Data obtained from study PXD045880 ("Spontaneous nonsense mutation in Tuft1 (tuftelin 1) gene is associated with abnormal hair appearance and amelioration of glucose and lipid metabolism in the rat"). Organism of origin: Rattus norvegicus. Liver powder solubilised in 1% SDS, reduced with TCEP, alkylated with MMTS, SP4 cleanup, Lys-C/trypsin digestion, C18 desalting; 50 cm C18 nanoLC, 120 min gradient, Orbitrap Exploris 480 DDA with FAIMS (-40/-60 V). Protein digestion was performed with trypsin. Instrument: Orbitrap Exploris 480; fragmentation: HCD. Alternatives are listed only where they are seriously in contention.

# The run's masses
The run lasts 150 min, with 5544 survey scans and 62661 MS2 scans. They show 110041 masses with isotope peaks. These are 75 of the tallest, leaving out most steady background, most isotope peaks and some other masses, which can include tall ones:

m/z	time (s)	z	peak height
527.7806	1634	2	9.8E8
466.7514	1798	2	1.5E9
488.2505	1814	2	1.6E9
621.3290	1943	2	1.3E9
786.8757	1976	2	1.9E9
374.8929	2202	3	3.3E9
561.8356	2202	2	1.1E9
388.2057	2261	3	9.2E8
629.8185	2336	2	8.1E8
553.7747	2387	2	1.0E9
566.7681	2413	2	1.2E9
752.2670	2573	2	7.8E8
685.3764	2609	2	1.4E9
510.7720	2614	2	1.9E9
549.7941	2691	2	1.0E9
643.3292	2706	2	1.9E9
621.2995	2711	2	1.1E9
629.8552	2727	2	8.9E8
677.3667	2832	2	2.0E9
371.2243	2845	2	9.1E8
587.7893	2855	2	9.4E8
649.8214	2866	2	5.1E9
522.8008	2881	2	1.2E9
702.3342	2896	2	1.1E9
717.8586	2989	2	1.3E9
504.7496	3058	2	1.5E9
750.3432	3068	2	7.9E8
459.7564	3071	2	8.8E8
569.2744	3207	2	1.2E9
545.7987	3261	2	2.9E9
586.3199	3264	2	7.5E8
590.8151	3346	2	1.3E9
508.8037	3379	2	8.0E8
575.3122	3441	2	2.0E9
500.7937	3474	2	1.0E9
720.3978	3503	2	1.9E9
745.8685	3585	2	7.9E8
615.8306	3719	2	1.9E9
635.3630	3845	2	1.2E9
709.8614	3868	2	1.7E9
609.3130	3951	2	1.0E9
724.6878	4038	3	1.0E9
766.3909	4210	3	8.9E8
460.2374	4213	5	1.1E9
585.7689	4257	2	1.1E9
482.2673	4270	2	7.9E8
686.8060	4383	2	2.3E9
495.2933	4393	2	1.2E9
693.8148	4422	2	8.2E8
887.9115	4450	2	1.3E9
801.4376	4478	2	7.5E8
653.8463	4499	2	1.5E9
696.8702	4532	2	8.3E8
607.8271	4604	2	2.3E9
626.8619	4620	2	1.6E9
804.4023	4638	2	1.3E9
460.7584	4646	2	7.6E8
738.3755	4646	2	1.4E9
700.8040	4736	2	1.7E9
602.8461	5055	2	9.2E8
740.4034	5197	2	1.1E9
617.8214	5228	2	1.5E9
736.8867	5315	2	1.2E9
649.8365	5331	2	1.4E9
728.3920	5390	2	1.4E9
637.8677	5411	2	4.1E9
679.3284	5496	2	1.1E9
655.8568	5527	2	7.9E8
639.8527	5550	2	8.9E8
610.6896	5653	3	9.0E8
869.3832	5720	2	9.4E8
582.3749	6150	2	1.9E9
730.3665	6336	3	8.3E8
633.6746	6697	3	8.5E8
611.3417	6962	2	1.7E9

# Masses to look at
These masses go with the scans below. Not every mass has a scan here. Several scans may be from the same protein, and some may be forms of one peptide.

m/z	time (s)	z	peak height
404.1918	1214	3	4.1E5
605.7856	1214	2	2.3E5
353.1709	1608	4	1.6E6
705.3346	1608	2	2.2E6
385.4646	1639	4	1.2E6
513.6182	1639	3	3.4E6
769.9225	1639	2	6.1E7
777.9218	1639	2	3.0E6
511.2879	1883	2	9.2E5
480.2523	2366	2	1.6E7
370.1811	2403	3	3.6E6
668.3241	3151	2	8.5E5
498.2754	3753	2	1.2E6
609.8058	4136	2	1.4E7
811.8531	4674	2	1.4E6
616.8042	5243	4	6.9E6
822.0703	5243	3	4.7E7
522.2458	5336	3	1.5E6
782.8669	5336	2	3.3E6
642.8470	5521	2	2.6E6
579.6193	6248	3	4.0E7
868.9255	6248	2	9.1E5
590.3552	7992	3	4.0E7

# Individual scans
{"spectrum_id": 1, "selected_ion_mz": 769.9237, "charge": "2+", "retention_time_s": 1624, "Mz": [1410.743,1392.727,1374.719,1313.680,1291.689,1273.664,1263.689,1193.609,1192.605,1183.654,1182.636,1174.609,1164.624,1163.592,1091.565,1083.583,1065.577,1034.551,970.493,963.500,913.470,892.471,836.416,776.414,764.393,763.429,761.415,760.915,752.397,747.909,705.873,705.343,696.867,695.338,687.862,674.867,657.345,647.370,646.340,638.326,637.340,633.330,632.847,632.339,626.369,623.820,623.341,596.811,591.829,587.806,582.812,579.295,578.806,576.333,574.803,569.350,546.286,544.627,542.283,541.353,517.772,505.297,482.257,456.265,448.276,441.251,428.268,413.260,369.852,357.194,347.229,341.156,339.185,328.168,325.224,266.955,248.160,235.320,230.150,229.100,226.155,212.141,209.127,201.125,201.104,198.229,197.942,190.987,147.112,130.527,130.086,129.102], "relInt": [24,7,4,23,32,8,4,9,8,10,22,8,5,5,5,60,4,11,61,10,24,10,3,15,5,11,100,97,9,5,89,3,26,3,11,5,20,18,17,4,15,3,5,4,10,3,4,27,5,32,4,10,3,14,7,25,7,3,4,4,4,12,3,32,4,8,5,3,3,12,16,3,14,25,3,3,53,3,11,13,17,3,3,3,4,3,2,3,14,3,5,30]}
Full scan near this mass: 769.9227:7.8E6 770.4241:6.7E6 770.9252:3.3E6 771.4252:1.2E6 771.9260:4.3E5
First choice: KPMVLGHEAAGTVTK
Conf.: almost certain, 99%
From: Sorbitol dehydrogenase (Sord, P27867)
Matched peaks: y1-H2O at 129.102, y1-NH3 at 130.086, y1 at 147.112, int PM-CO at 201.104, int TV at 201.125, b2-NH3 at 209.127, b2 at 226.155, int PM at 229.100, y2-H2O at 230.150, y2 at 248.160, int PMV at 328.168, b3-H2O at 339.185, y3 at 347.229, b3 at 357.194, a4 at 428.268, int PMVL at 441.251, y4 at 448.276, b4 at 456.265, b9++ at 482.257, y5 at 505.297, b10++ at 517.772, a5 at 541.353, b11++ at 546.286, b5 at 569.350, y6 at 576.333, y12-H2O++ at 582.812, b12-H2O++ at 587.806, y12++ at 591.829, b12++ at 596.811, b6 at 626.369, b13-H2O++ at 637.340, b13++ at 646.340, y7 at 647.370, y13++ at 657.345, b14-H2O++ at 687.862, b14++ at 696.867, y14++ at 705.873, parent-H2O++ at 760.915, parent-NH3++ at 761.415, b7 at 763.429, y8 at 776.414, b8 at 892.471, y9 at 913.470, b9 at 963.500, y10 at 970.493, b10 at 1034.551, y11-H2O at 1065.577, y11 at 1083.583, b11 at 1091.565, y12-H2O at 1164.624, b12-H2O at 1174.609, y12 at 1182.636, b12 at 1192.605, b12 isotope at 1193.609, a13 at 1263.689, b13-H2O at 1273.664, b13 at 1291.689, y13 at 1313.680, b14-H2O at 1374.719, b14 at 1392.727, y14 at 1410.743

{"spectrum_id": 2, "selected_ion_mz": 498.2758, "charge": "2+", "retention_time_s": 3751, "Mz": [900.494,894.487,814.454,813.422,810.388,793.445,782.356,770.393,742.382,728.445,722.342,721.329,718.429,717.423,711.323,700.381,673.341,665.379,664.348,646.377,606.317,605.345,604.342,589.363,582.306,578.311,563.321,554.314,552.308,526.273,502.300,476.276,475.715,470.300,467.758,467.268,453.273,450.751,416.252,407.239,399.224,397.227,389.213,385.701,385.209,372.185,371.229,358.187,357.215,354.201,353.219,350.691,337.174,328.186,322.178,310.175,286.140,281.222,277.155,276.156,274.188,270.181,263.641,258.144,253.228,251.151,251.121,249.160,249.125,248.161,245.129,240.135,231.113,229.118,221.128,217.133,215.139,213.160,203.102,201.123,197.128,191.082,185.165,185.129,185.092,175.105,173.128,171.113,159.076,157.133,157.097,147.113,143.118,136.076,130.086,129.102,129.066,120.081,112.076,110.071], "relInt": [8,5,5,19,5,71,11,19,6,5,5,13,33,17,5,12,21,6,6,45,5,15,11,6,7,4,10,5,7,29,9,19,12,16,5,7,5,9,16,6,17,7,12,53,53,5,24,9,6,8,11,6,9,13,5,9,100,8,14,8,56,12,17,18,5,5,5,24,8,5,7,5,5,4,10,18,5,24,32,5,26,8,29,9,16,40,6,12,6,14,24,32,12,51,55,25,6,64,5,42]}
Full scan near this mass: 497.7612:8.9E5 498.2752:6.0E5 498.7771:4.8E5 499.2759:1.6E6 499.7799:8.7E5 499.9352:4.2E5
First choice: TTFGISLEK
Conf.: almost certain, 99%
From: Arylamine N-acetyltransferase 1 (Nat1, P50297)
Matched peaks: immonium F at 120.081, y1-H2O at 129.102, y1-NH3 at 130.086, y1 at 147.113, a2 at 175.105, b2-H2O at 185.092, b2 at 203.102, y2-H2O at 258.144, y2 at 276.156, a3 at 322.178, y3-H2O at 371.229, y7++ at 397.227, y4 at 476.276, y6 at 646.377, y7 at 793.445, y8 at 894.487

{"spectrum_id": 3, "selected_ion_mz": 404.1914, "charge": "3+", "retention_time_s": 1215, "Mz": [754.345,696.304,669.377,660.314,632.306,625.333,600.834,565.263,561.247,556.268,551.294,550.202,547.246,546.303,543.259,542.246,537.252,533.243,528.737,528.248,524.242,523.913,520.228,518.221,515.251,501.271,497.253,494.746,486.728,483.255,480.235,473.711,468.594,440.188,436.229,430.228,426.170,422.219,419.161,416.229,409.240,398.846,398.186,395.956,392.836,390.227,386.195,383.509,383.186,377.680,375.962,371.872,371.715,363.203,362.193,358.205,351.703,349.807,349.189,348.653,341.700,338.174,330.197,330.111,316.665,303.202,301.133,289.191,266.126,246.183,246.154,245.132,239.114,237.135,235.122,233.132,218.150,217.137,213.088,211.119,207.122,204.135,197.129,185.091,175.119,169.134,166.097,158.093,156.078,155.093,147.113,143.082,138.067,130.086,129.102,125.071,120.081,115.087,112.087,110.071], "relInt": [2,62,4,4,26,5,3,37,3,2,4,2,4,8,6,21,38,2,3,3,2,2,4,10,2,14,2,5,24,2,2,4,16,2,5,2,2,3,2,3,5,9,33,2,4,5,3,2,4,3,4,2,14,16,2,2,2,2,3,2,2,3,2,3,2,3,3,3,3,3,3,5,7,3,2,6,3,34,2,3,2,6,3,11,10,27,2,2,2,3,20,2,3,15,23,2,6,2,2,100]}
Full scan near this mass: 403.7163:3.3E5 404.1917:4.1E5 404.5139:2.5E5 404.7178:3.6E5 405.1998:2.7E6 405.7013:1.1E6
First choice: HTGGSPRPPC(+45.99)R
Conf.: highly likely, 90%
From: Angiogenin ribonuclease 2 (Ang2, Q5GAM5)
Matched peaks: immonium H at 110.071, immonium R-NH3 at 112.087, y1-NH3 at 158.093, y1 at 175.119, a2 at 211.119, b2 at 239.114, y6-NH3++ at 377.680, y6++ at 386.195, parent-H2O+++ at 398.186, b5 at 440.188, y9++ at 486.728, y4 at 518.221, y10-H2O++ at 528.248, y10-NH3++ at 528.737, y6-NH3 at 754.345

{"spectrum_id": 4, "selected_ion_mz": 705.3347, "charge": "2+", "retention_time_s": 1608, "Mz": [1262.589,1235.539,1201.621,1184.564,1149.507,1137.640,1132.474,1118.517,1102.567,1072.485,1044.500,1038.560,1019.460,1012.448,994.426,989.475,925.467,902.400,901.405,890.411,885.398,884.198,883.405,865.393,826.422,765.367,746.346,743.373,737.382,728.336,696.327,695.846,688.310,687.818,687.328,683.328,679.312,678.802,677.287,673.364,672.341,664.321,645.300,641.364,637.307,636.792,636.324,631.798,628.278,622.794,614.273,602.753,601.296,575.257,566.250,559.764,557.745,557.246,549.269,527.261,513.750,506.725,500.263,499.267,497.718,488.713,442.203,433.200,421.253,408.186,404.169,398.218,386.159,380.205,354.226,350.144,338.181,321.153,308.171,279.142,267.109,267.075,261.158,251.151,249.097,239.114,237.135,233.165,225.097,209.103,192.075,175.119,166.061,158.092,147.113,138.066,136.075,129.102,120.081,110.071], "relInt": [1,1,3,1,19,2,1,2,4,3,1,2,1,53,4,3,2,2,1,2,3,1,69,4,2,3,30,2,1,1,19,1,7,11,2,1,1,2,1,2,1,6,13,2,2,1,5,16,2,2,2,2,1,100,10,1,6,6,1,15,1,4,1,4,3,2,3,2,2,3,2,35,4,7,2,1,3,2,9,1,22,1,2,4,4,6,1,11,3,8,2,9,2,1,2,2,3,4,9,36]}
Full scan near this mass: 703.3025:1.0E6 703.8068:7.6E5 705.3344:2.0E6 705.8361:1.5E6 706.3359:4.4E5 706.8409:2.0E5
First choice: FLHEHTSGYYR
Conf.: almost certain, 99%
From: ATP-binding cassette, subfamily G (WHITE), member 3 (Gbp6, A0A8I6A6V0)
Matched peaks: immonium H at 110.071, immonium F at 120.081, immonium Y at 136.075, y1-NH3 at 158.092, y1 at 175.119, a2 at 233.165, int HT at 239.114, int HE-H2O at 249.097, int LH at 251.151, b2 at 261.158, int HE at 267.109, y2-NH3 at 321.153, y2 at 338.181, b3-H2O at 380.205, int HEH-H2O at 386.159, b3 at 398.218, int HEH at 404.169, y7-H2O++ at 433.200, y7++ at 442.203, y8-H2O++ at 497.718, a4 at 499.267, y8++ at 506.725, b4 at 527.261, y9-H2O++ at 566.250, y9++ at 575.257, y10-H2O++ at 622.794, y5-NH3 at 628.278, y10++ at 631.798, a5 at 636.324, y5 at 645.300, b5 at 664.321, parent-H2O++ at 696.327, y6-H2O at 728.336, y6 at 746.346, b6 at 765.367, y7-H2O at 865.393, y7 at 883.405, y8 at 1012.448, b9 at 1072.485, y9-NH3 at 1132.474, y9 at 1149.507, b10 at 1235.539, y10 at 1262.589

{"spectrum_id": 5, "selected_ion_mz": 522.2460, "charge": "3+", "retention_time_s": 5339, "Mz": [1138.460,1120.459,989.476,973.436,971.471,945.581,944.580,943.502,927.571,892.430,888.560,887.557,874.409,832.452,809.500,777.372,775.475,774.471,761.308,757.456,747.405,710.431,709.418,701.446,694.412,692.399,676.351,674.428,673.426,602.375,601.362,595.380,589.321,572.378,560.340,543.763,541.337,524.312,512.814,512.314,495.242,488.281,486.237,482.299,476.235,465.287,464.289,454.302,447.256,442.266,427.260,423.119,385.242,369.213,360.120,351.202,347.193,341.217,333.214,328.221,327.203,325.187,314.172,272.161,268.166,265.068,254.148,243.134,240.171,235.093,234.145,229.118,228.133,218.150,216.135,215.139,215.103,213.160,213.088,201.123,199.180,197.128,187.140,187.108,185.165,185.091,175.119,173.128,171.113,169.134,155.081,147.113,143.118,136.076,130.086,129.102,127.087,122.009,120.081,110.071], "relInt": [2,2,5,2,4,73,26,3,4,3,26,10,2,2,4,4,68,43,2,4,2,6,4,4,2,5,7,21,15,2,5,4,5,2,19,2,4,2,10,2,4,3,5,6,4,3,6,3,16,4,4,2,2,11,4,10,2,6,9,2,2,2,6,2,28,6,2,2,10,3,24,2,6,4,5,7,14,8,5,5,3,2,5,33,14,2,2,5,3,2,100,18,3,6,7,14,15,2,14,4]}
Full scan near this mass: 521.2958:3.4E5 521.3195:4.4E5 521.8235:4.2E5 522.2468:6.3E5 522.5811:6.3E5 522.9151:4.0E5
First choice: DVVIC(+45.99)PDTSLEEAK
Conf.: highly likely, 90%
From: Parkinson disease protein 7 homolog (Park7, O88767)
Matched peaks: y1-H2O at 129.102, y1-NH3 at 130.086, y1 at 147.113, a2 at 187.108, y2-NH3 at 201.123, b2 at 215.103, y2 at 218.150, b3 at 314.172, y3 at 347.193, b4 at 427.260, y4 at 476.235, y9-H2O++ at 486.237, y9++ at 495.242, y5 at 589.321, y6 at 676.351, y8-H2O at 874.409, y8 at 892.430, y9-H2O at 971.471, y9 at 989.476, y10-H2O at 1120.459

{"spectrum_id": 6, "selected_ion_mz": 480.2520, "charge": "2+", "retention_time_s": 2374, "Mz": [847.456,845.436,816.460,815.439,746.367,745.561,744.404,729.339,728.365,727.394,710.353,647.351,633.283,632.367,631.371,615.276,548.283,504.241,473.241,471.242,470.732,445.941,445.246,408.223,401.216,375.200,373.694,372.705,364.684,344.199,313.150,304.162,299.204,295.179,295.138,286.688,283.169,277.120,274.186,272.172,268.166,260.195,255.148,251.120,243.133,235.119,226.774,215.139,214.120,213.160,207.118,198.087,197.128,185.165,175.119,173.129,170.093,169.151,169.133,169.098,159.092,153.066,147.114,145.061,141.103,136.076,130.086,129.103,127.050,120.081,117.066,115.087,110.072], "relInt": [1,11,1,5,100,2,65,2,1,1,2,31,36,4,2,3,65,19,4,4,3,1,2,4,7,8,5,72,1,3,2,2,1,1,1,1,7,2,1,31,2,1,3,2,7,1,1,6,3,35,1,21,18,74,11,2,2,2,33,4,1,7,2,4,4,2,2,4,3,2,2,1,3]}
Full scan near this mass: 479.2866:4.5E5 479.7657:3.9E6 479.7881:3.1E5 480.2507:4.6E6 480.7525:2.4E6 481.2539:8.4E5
First choice: GSAPVFEPR
Conf.: almost certain, 99%
From: Sedoheptulokinase (Shpk, A6HGI8)
Matched peaks: a2 at 117.066, immonium F at 120.081, b2-H2O at 127.050, int AP-CO at 141.103, b2 at 145.061, int AP at 169.098, int PV-CO at 169.133, y1 at 175.119, int PV at 197.128, b3-H2O at 198.087, y2-NH3 at 255.148, int APV at 268.166, y2 at 272.172, int FE at 277.120, b4-H2O at 295.138, b4 at 313.150, int PVF at 344.199, y6++ at 372.705, y3 at 401.216, y7++ at 408.223, parent-H2O++ at 471.242, int PVFE at 473.241, y4 at 548.283, y5 at 647.351, y6 at 744.404, y7 at 815.439

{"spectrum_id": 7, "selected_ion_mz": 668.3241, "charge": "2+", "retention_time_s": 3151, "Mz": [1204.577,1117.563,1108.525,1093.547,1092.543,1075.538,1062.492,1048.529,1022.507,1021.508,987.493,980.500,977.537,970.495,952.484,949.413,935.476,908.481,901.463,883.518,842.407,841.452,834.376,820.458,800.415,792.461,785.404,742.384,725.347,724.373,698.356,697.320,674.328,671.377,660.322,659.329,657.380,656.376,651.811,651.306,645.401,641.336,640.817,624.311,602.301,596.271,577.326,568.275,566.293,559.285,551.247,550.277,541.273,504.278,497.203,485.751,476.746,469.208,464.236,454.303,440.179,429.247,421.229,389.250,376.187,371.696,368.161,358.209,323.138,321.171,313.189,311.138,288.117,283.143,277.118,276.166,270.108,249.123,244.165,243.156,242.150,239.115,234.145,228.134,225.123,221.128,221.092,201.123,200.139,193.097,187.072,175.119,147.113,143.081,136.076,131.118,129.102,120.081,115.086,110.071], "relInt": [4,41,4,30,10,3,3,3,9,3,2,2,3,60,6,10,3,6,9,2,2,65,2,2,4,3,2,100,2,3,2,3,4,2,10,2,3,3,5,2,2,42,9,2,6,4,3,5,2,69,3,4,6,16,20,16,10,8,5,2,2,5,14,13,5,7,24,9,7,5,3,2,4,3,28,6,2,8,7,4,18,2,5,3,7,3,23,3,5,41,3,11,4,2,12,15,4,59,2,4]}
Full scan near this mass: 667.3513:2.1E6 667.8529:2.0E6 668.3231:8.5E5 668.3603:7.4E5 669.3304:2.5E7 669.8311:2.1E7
First choice: ADTFTEEIAPNK
Conf.: highly likely, 90%
From: Enhancer trap locus 4 (Etl4, A0A8I6GEH8)
Matched peaks: immonium F at 120.081, y1-H2O at 129.102, y1 at 147.113, b2 at 187.072, b3-H2O at 270.108, b3 at 288.117, y3 at 358.209, y4 at 429.247, y10-H2O++ at 566.293, y6 at 671.377, y7 at 800.415, y8 at 901.463, y9 at 1048.529
Looks chimeric with: LQASDELLTESK (2+), giving y2 at 234.145, b2 at 242.150, b3 at 313.189, y4 at 464.236, y9 at 1021.508, y10 at 1092.543

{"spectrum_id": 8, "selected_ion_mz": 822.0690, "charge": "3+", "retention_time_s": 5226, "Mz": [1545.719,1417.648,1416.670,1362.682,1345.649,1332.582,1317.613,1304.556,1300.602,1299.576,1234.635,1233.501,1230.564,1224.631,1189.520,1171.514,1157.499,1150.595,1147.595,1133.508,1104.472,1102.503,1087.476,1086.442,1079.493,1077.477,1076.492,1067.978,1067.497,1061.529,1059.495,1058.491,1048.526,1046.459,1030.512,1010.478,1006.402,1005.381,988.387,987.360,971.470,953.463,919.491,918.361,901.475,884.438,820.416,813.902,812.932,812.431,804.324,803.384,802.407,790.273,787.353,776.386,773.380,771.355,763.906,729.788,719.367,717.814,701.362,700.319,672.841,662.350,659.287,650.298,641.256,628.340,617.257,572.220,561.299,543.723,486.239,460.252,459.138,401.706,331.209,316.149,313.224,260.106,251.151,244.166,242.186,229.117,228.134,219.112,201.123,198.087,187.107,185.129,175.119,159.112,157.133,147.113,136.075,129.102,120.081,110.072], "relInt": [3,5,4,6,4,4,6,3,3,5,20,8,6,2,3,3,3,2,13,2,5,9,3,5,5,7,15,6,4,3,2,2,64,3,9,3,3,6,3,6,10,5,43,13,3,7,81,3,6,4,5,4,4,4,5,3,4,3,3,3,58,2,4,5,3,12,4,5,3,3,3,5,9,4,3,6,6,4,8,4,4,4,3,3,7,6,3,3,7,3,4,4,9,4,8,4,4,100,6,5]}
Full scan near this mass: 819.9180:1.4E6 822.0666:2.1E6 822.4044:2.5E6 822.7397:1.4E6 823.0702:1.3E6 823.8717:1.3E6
First choice: ALKPPC(+45.99)DLSMQSVEVTGTTEGVR
Conf.: almost certain, 99%
From: Long-chain-fatty-acid--CoA ligase 1 (Acsl1, P18163)
Matched peaks: a2 at 157.133, int SV-CO at 159.112, y1 at 175.119, b2 at 185.129, int SV at 187.107, int LS at 201.123, int DL at 229.117, int LK at 242.186, int MQ at 260.106, b3 at 313.224, int DLS at 316.149, y3 at 331.209, y8-H2O++ at 401.706, int PPC(+45.99)D at 459.138, y4 at 460.252, b9++ at 486.239, y5 at 561.299, int PPC(+45.99)DL at 572.220, b12-H2O++ at 650.298, y6 at 662.350, y13-H2O++ at 672.841, b13-NH3++ at 700.319, y7-H2O at 701.362, y7 at 719.367, b7 at 771.355, y8-H2O at 802.407, y8-NH3 at 803.384, y8 at 820.416, b8 at 884.438, y9-H2O at 901.475, y9 at 919.491, b9-H2O at 953.463, b9 at 971.470, y10-H2O at 1030.512, y10 at 1048.526, b20-H2O++ at 1058.491, b20++ at 1067.497, y20-NH3++ at 1067.978, y20++ at 1076.492, b10 at 1102.503, y11 at 1147.595, b11 at 1230.564, y12 at 1234.635, b12 at 1317.613, y13-NH3 at 1345.649, y13 at 1362.682, b13 at 1416.670, b14 at 1545.719

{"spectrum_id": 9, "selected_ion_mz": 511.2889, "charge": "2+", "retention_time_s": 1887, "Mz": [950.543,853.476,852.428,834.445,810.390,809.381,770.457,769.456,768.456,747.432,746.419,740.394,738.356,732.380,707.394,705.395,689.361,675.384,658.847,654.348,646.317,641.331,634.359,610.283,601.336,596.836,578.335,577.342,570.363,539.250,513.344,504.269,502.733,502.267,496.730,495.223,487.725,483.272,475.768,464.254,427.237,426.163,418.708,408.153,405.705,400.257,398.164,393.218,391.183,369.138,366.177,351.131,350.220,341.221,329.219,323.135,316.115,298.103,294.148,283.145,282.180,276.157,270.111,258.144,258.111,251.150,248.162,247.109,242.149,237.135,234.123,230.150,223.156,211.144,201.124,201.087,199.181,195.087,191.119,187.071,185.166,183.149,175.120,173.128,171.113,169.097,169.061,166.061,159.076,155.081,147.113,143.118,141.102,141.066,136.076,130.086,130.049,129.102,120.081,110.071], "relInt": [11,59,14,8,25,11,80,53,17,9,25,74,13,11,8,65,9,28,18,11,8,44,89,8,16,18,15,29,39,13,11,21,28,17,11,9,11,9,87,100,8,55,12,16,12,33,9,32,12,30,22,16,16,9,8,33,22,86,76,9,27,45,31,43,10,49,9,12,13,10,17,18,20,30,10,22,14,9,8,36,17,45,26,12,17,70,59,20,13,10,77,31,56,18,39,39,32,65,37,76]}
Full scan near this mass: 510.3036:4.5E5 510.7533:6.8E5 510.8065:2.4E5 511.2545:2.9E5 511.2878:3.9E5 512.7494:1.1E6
First choice: APIVHIDEK
Conf.: almost certain, 99%
From: Nuclear pore membrane glycoprotein 210 (Nup210, P11654)
Matched peaks: immonium H at 110.071, y1-H2O at 129.102, y1-NH3 at 130.086, a2 at 141.102, y1 at 147.113, b2 at 169.097, y2-H2O at 258.144, y2 at 276.157, b3 at 282.180, int IVH at 350.220, int HID at 366.177, y3 at 391.183, y7++ at 427.237, y8++ at 475.768, int HIDE at 495.223, y4 at 504.269, y5 at 641.331, int PIVHID at 675.384, y6 at 740.394, b7 at 746.419, y7 at 853.476, y8 at 950.543

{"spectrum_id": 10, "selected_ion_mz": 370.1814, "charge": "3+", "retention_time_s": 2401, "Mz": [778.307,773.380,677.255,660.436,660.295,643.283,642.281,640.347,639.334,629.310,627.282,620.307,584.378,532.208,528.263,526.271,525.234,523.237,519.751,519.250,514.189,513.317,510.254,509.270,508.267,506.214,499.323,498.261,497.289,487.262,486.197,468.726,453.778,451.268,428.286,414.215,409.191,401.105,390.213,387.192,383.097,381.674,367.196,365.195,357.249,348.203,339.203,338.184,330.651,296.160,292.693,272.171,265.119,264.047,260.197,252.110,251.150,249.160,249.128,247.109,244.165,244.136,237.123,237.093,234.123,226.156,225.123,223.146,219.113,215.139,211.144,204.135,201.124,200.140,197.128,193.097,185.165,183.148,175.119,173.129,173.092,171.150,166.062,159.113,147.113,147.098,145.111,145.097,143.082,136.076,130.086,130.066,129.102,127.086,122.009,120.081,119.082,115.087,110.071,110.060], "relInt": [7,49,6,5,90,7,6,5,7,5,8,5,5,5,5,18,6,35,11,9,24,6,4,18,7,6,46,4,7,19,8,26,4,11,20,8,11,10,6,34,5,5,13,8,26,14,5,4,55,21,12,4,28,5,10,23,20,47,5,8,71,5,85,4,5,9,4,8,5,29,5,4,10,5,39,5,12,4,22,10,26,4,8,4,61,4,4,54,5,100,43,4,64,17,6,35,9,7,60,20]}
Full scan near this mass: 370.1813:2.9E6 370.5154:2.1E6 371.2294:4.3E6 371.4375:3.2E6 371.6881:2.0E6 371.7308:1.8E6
First choice: ATYIHNC(+45.99)LK
Conf.: almost certain, 99%
From: Vacuolar protein sorting-associated protein VTA1 homolog (Vta1, A6JP73)
Matched peaks: immonium H at 110.071, y1-H2O at 129.102, y1-NH3 at 130.086, immonium Y at 136.076, a2 at 145.097, y1 at 147.113, b2 at 173.092, y2 at 260.197, y5++ at 330.651, int IHN at 365.195, y6++ at 387.192, int HNC(+45.99) at 401.105, y3 at 409.191, int YIH at 414.215, y7++ at 468.726, y4-NH3 at 506.214, int IHNC(+45.99) at 514.189, y8++ at 519.250, y8++ isotope at 519.751, y4 at 523.237, y5 at 660.295, y6 at 773.380

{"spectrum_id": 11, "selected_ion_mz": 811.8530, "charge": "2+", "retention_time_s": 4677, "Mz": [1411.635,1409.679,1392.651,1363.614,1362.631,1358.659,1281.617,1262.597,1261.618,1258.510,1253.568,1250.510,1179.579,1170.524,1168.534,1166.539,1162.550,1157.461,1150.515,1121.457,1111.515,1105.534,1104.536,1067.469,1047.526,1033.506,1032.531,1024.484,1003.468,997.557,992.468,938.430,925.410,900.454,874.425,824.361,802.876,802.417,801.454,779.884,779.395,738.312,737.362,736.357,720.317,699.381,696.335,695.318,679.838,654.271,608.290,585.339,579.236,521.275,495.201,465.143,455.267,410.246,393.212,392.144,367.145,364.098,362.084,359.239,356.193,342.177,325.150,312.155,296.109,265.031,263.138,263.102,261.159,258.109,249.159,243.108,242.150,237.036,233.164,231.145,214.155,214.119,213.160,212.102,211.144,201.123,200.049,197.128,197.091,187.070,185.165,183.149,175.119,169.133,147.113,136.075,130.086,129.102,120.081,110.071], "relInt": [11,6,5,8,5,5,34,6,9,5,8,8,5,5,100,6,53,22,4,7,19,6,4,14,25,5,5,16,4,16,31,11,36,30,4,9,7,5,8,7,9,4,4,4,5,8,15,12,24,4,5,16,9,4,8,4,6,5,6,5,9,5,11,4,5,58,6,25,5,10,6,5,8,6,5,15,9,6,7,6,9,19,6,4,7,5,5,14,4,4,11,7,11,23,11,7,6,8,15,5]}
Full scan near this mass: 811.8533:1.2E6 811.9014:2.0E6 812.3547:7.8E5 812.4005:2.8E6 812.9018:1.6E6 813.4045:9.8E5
First choice: C(+45.99)DPVDFSNNPEALR
Conf.: almost certain, 99%
From: Elongation of very long chain fatty acids protein 1 (Elovl1, A0A1B0GWP1)
Matched peaks: immonium F at 120.081, y1 at 175.119, a2 at 237.036, b2 at 265.031, int DPV at 312.155, y3 at 359.239, b3 at 362.084, y5 at 585.339, y12++ at 679.838, y6 at 699.381, y13++ at 737.362, y8 at 900.454, y9 at 1047.526, y10 at 1162.550, y11 at 1261.618, y12 at 1358.659

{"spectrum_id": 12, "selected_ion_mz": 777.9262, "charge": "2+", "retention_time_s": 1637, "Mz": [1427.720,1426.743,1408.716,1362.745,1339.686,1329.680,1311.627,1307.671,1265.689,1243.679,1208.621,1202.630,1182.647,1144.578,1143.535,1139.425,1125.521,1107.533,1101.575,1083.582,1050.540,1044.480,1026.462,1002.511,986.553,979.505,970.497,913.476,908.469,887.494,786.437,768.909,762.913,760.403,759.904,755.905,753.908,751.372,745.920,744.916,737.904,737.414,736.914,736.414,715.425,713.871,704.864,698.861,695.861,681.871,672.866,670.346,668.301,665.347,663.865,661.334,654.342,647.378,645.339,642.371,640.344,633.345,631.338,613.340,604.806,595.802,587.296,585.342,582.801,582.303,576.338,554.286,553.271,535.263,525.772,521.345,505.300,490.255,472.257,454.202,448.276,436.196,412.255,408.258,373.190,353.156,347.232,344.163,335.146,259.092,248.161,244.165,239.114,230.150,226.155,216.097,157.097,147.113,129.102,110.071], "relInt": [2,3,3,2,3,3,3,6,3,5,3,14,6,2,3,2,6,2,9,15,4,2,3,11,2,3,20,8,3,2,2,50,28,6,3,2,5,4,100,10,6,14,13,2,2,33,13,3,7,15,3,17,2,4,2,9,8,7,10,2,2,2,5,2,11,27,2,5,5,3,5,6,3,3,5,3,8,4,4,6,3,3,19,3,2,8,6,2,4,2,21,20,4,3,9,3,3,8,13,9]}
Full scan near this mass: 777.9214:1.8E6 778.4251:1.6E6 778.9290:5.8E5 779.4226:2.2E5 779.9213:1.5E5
Compared with scan 1, the neutral mass is about 16.00 Da heavier. Shared peaks include that scan's y4, y5, y6, y7, y9, y10, y11 and y12. Shifted by that mass: scan 1's b3 to 373.190, b5 to 585.342, b6 to 642.371, b8 to 908.469, b9 to 979.505.
First choice: KPM(+15.99)VLGHEAAGTVTK
Conf.: highly likely, 90%
From: Sorbitol dehydrogenase (Sord, P27867)
Matched peaks: immonium H at 110.071, y1-H2O at 129.102, y1 at 147.113, b2 at 226.155, y2-H2O at 230.150, y2 at 248.161, int PM(+15.99)V at 344.163, y3 at 347.232, b3 at 373.190, b4-CH4SO at 408.258, y4 at 448.276, b4 at 472.257, b9++ at 490.255, y5 at 505.300, b5-CH4SO at 521.345, b10++ at 525.772, b11++ at 554.286, y6 at 576.338, b5 at 585.342, b12-H2O++ at 595.802, b12++ at 604.806, y13-CH4SO++ at 633.345, b6 at 642.371, b13-H2O++ at 645.339, y7 at 647.378, b13++ at 654.342, y13++ at 665.347, y14-CH4SO++ at 681.871, b14-H2O++ at 695.861, b14++ at 704.864, y14++ at 713.871, b7-CH4SO at 715.425, parent-CH4SO++ at 745.920, parent-H2O++ at 768.909, b8 at 908.469, y9 at 913.476, y10 at 970.497, b9 at 979.505, b10 at 1050.540, y11 at 1083.582, y12 at 1182.647, b12 at 1208.621, b13-CH4SO at 1243.679, y13-CH4SO at 1265.689, b13 at 1307.671, y13 at 1329.680, y14-CH4SO at 1362.745, b14 at 1408.716, y14 at 1426.743

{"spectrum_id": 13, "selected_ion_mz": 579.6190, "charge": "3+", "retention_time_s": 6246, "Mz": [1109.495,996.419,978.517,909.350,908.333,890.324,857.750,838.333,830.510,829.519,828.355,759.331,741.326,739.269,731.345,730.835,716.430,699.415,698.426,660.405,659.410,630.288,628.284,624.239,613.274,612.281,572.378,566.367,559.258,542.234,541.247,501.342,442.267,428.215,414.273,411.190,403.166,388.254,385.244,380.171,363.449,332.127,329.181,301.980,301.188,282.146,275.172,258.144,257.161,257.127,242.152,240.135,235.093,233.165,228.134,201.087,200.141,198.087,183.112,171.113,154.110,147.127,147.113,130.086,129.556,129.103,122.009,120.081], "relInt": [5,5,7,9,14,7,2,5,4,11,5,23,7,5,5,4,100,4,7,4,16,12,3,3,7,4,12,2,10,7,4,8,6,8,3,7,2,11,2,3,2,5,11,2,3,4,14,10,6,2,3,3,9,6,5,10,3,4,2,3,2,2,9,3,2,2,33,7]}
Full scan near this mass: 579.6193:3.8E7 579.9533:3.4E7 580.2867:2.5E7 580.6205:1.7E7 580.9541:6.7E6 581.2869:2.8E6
First choice: QVAEMAEC(+45.99)IGSALIQK
Conf.: almost certain, 99%
From: Long-chain-fatty-acid--CoA ligase 1 (Acsl1, P18163)
Matched peaks: y1-H2O at 129.103, y1-NH3 at 130.086, y1 at 147.113, int VA at 171.113, a2 at 200.141, int AE at 201.087, b2 at 228.134, int IQ at 242.152, y2-H2O at 257.161, y2-NH3 at 258.144, y2 at 275.172, b3-NH3 at 282.146, int IGSA at 329.181, int AEM at 332.127, int SALI at 385.244, y3 at 388.254, int AEMA at 403.166, b4-NH3 at 411.190, b4 at 428.215, y4 at 501.342, b5-H2O at 541.247, b5-NH3 at 542.234, b5 at 559.258, y5 at 572.378, b6-H2O at 612.281, b6-NH3 at 613.274, b6 at 630.288, y6 at 659.410, y7-H2O at 698.426, y7 at 716.430, a7 at 731.345, b7-H2O at 741.326, b7 at 759.331, y8 at 829.519, b8-H2O at 890.324, b8 at 908.333, y9 at 978.517

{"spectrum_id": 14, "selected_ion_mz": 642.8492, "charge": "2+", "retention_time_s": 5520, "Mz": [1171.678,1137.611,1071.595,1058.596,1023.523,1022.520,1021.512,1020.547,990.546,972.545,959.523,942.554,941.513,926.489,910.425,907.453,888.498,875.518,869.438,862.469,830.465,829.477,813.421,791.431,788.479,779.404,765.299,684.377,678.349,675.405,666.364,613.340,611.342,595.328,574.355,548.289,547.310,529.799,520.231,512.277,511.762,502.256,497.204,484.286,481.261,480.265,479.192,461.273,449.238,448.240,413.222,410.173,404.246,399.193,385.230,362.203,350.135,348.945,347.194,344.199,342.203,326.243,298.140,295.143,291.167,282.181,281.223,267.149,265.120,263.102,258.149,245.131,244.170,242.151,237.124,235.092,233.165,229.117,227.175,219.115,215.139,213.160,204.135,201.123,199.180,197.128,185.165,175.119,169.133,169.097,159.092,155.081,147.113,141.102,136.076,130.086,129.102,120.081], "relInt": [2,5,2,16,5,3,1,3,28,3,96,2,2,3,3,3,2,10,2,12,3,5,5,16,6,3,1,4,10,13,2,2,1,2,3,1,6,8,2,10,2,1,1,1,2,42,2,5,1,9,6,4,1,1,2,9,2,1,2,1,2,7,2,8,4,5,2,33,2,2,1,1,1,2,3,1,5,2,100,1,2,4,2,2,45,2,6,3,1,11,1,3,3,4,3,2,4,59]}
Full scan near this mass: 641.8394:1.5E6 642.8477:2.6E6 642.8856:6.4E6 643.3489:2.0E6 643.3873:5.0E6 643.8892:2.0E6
First choice: FFDSLTLVASGK
Conf.: almost certain, 99%
From: ATP-binding cassette, subfamily G (WHITE), member 3 (Gbp6, A0A8I6A6V0)
Matched peaks: immonium F at 120.081, y1-H2O at 129.102, y1-NH3 at 130.086, y1 at 147.113, y2 at 204.135, a2 at 267.149, y3 at 291.167, b2 at 295.143, int FDS at 350.135, y4 at 362.203, b3 at 410.173, y5 at 461.273, b4-H2O at 479.192, b4 at 497.204, y6 at 574.355, y7 at 675.405, y8 at 788.479, y9 at 875.518, y10-H2O at 972.545, y10 at 990.546, y11 at 1137.611

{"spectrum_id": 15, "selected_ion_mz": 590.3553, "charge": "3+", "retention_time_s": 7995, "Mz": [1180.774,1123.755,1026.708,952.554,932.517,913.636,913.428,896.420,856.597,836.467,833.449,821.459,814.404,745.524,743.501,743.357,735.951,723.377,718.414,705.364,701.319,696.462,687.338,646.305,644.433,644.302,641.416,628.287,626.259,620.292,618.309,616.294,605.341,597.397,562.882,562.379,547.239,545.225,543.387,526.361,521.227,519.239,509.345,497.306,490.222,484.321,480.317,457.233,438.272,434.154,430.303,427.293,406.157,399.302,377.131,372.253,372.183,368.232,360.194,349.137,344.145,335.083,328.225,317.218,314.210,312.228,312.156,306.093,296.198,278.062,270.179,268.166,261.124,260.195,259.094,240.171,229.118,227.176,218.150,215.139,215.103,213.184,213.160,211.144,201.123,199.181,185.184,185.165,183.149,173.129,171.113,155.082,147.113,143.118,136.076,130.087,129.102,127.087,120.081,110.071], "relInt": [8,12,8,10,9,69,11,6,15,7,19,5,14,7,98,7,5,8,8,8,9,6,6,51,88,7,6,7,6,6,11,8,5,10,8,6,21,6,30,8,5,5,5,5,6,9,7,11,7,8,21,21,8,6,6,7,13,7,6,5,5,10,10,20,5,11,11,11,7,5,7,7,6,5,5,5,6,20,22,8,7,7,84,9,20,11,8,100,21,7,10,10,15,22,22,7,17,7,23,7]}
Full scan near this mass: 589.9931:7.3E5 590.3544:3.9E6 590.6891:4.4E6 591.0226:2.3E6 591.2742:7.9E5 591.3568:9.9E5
First choice: VLVC(+45.99)GAGPIGIVTLLVAK
Conf.: almost certain, 99%
From: Sorbitol dehydrogenase (Sord, P27867)
Matched peaks: int GP-CO at 127.087, y1-H2O at 129.102, y1-NH3 at 130.087, int IG-CO at 143.118, y1 at 147.113, int GP at 155.082, int IG at 171.113, int PI-CO at 183.149, a2 at 185.165, int LL-CO at 199.181, y2-NH3 at 201.123, int PI at 211.144, b2 at 213.160, int TL at 215.139, y2 at 218.150, int LL at 227.176, int GPI at 268.166, int GIV at 270.179, int C(+45.99)GA at 278.062, int VC(+45.99)G at 306.093, b3 at 312.228, y6-NH3++ at 314.210, y3 at 317.218, int TLL at 328.225, int C(+45.99)GAG at 335.083, y7++ at 372.253, int VC(+45.99)GA at 377.131, int IVTL at 427.293, y4 at 430.303, int PIGIV at 480.317, y5-NH3 at 526.361, y5 at 543.387, y11++ at 562.379, y11++ isotope at 562.882, a7 at 618.309, b7-H2O at 628.287, y6 at 644.433, b7 at 646.305, b8 at 743.357, y7 at 743.501, y8 at 856.597, y10 at 1026.708, y11 at 1123.755, y12 at 1180.774

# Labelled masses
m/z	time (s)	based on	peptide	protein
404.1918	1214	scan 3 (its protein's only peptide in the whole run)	HTGGSPRPPC(+45.99)R	Ang2 (rests on one peptide)
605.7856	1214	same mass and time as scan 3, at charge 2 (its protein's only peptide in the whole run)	HTGGSPRPPC(+45.99)R	Ang2 (rests on one peptide)
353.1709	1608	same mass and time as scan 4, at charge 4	FLHEHTSGYYR	Gbp6
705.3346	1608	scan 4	FLHEHTSGYYR	Gbp6
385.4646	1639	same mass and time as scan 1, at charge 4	KPMVLGHEAAGTVTK	Sord
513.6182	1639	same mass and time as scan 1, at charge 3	KPMVLGHEAAGTVTK	Sord
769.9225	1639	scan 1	KPMVLGHEAAGTVTK	Sord
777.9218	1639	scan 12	KPM(+15.99)VLGHEAAGTVTK	Sord
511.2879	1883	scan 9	APIVHIDEK	Nup210
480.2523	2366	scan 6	GSAPVFEPR	Shpk
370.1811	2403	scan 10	ATYIHNC(+45.99)LK	Vta1
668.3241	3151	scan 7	ADTFTEEIAPNK	Etl4
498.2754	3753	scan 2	TTFGISLEK	Nat1
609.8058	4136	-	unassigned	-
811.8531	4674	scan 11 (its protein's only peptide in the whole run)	C(+45.99)DPVDFSNNPEALR	Elovl1 (rests on one peptide)
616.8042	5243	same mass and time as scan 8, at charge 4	ALKPPC(+45.99)DLSMQSVEVTGTTEGVR	Acsl1
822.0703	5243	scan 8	ALKPPC(+45.99)DLSMQSVEVTGTTEGVR	Acsl1
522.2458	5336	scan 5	DVVIC(+45.99)PDTSLEEAK	Park7
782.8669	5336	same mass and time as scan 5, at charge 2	DVVIC(+45.99)PDTSLEEAK	Park7
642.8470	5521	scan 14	FFDSLTLVASGK	Gbp6
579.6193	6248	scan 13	QVAEMAEC(+45.99)IGSALIQK	Acsl1
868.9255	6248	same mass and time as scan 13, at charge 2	QVAEMAEC(+45.99)IGSALIQK	Acsl1
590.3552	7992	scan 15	VLVC(+45.99)GAGPIGIVTLLVAK	Sord

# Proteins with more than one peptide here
- Scans 1, 12 and 15: 2 peptides of Sorbitol dehydrogenase (Sord, P27867). These scans cover residues 64-78 and 176-193 of its 357 residues.
- Scans 4 and 14: 2 peptides of ATP-binding cassette, subfamily G (WHITE), member 3 (Gbp6, A0A8I6A6V0). These scans cover residues 245-256 and 444-454 of its 658 residues.
- Scans 8 and 13: 2 peptides of Long-chain-fatty-acid--CoA ligase 1 (Acsl1, P18163). These scans cover residues 50-72 and 126-141 of its 699 residues.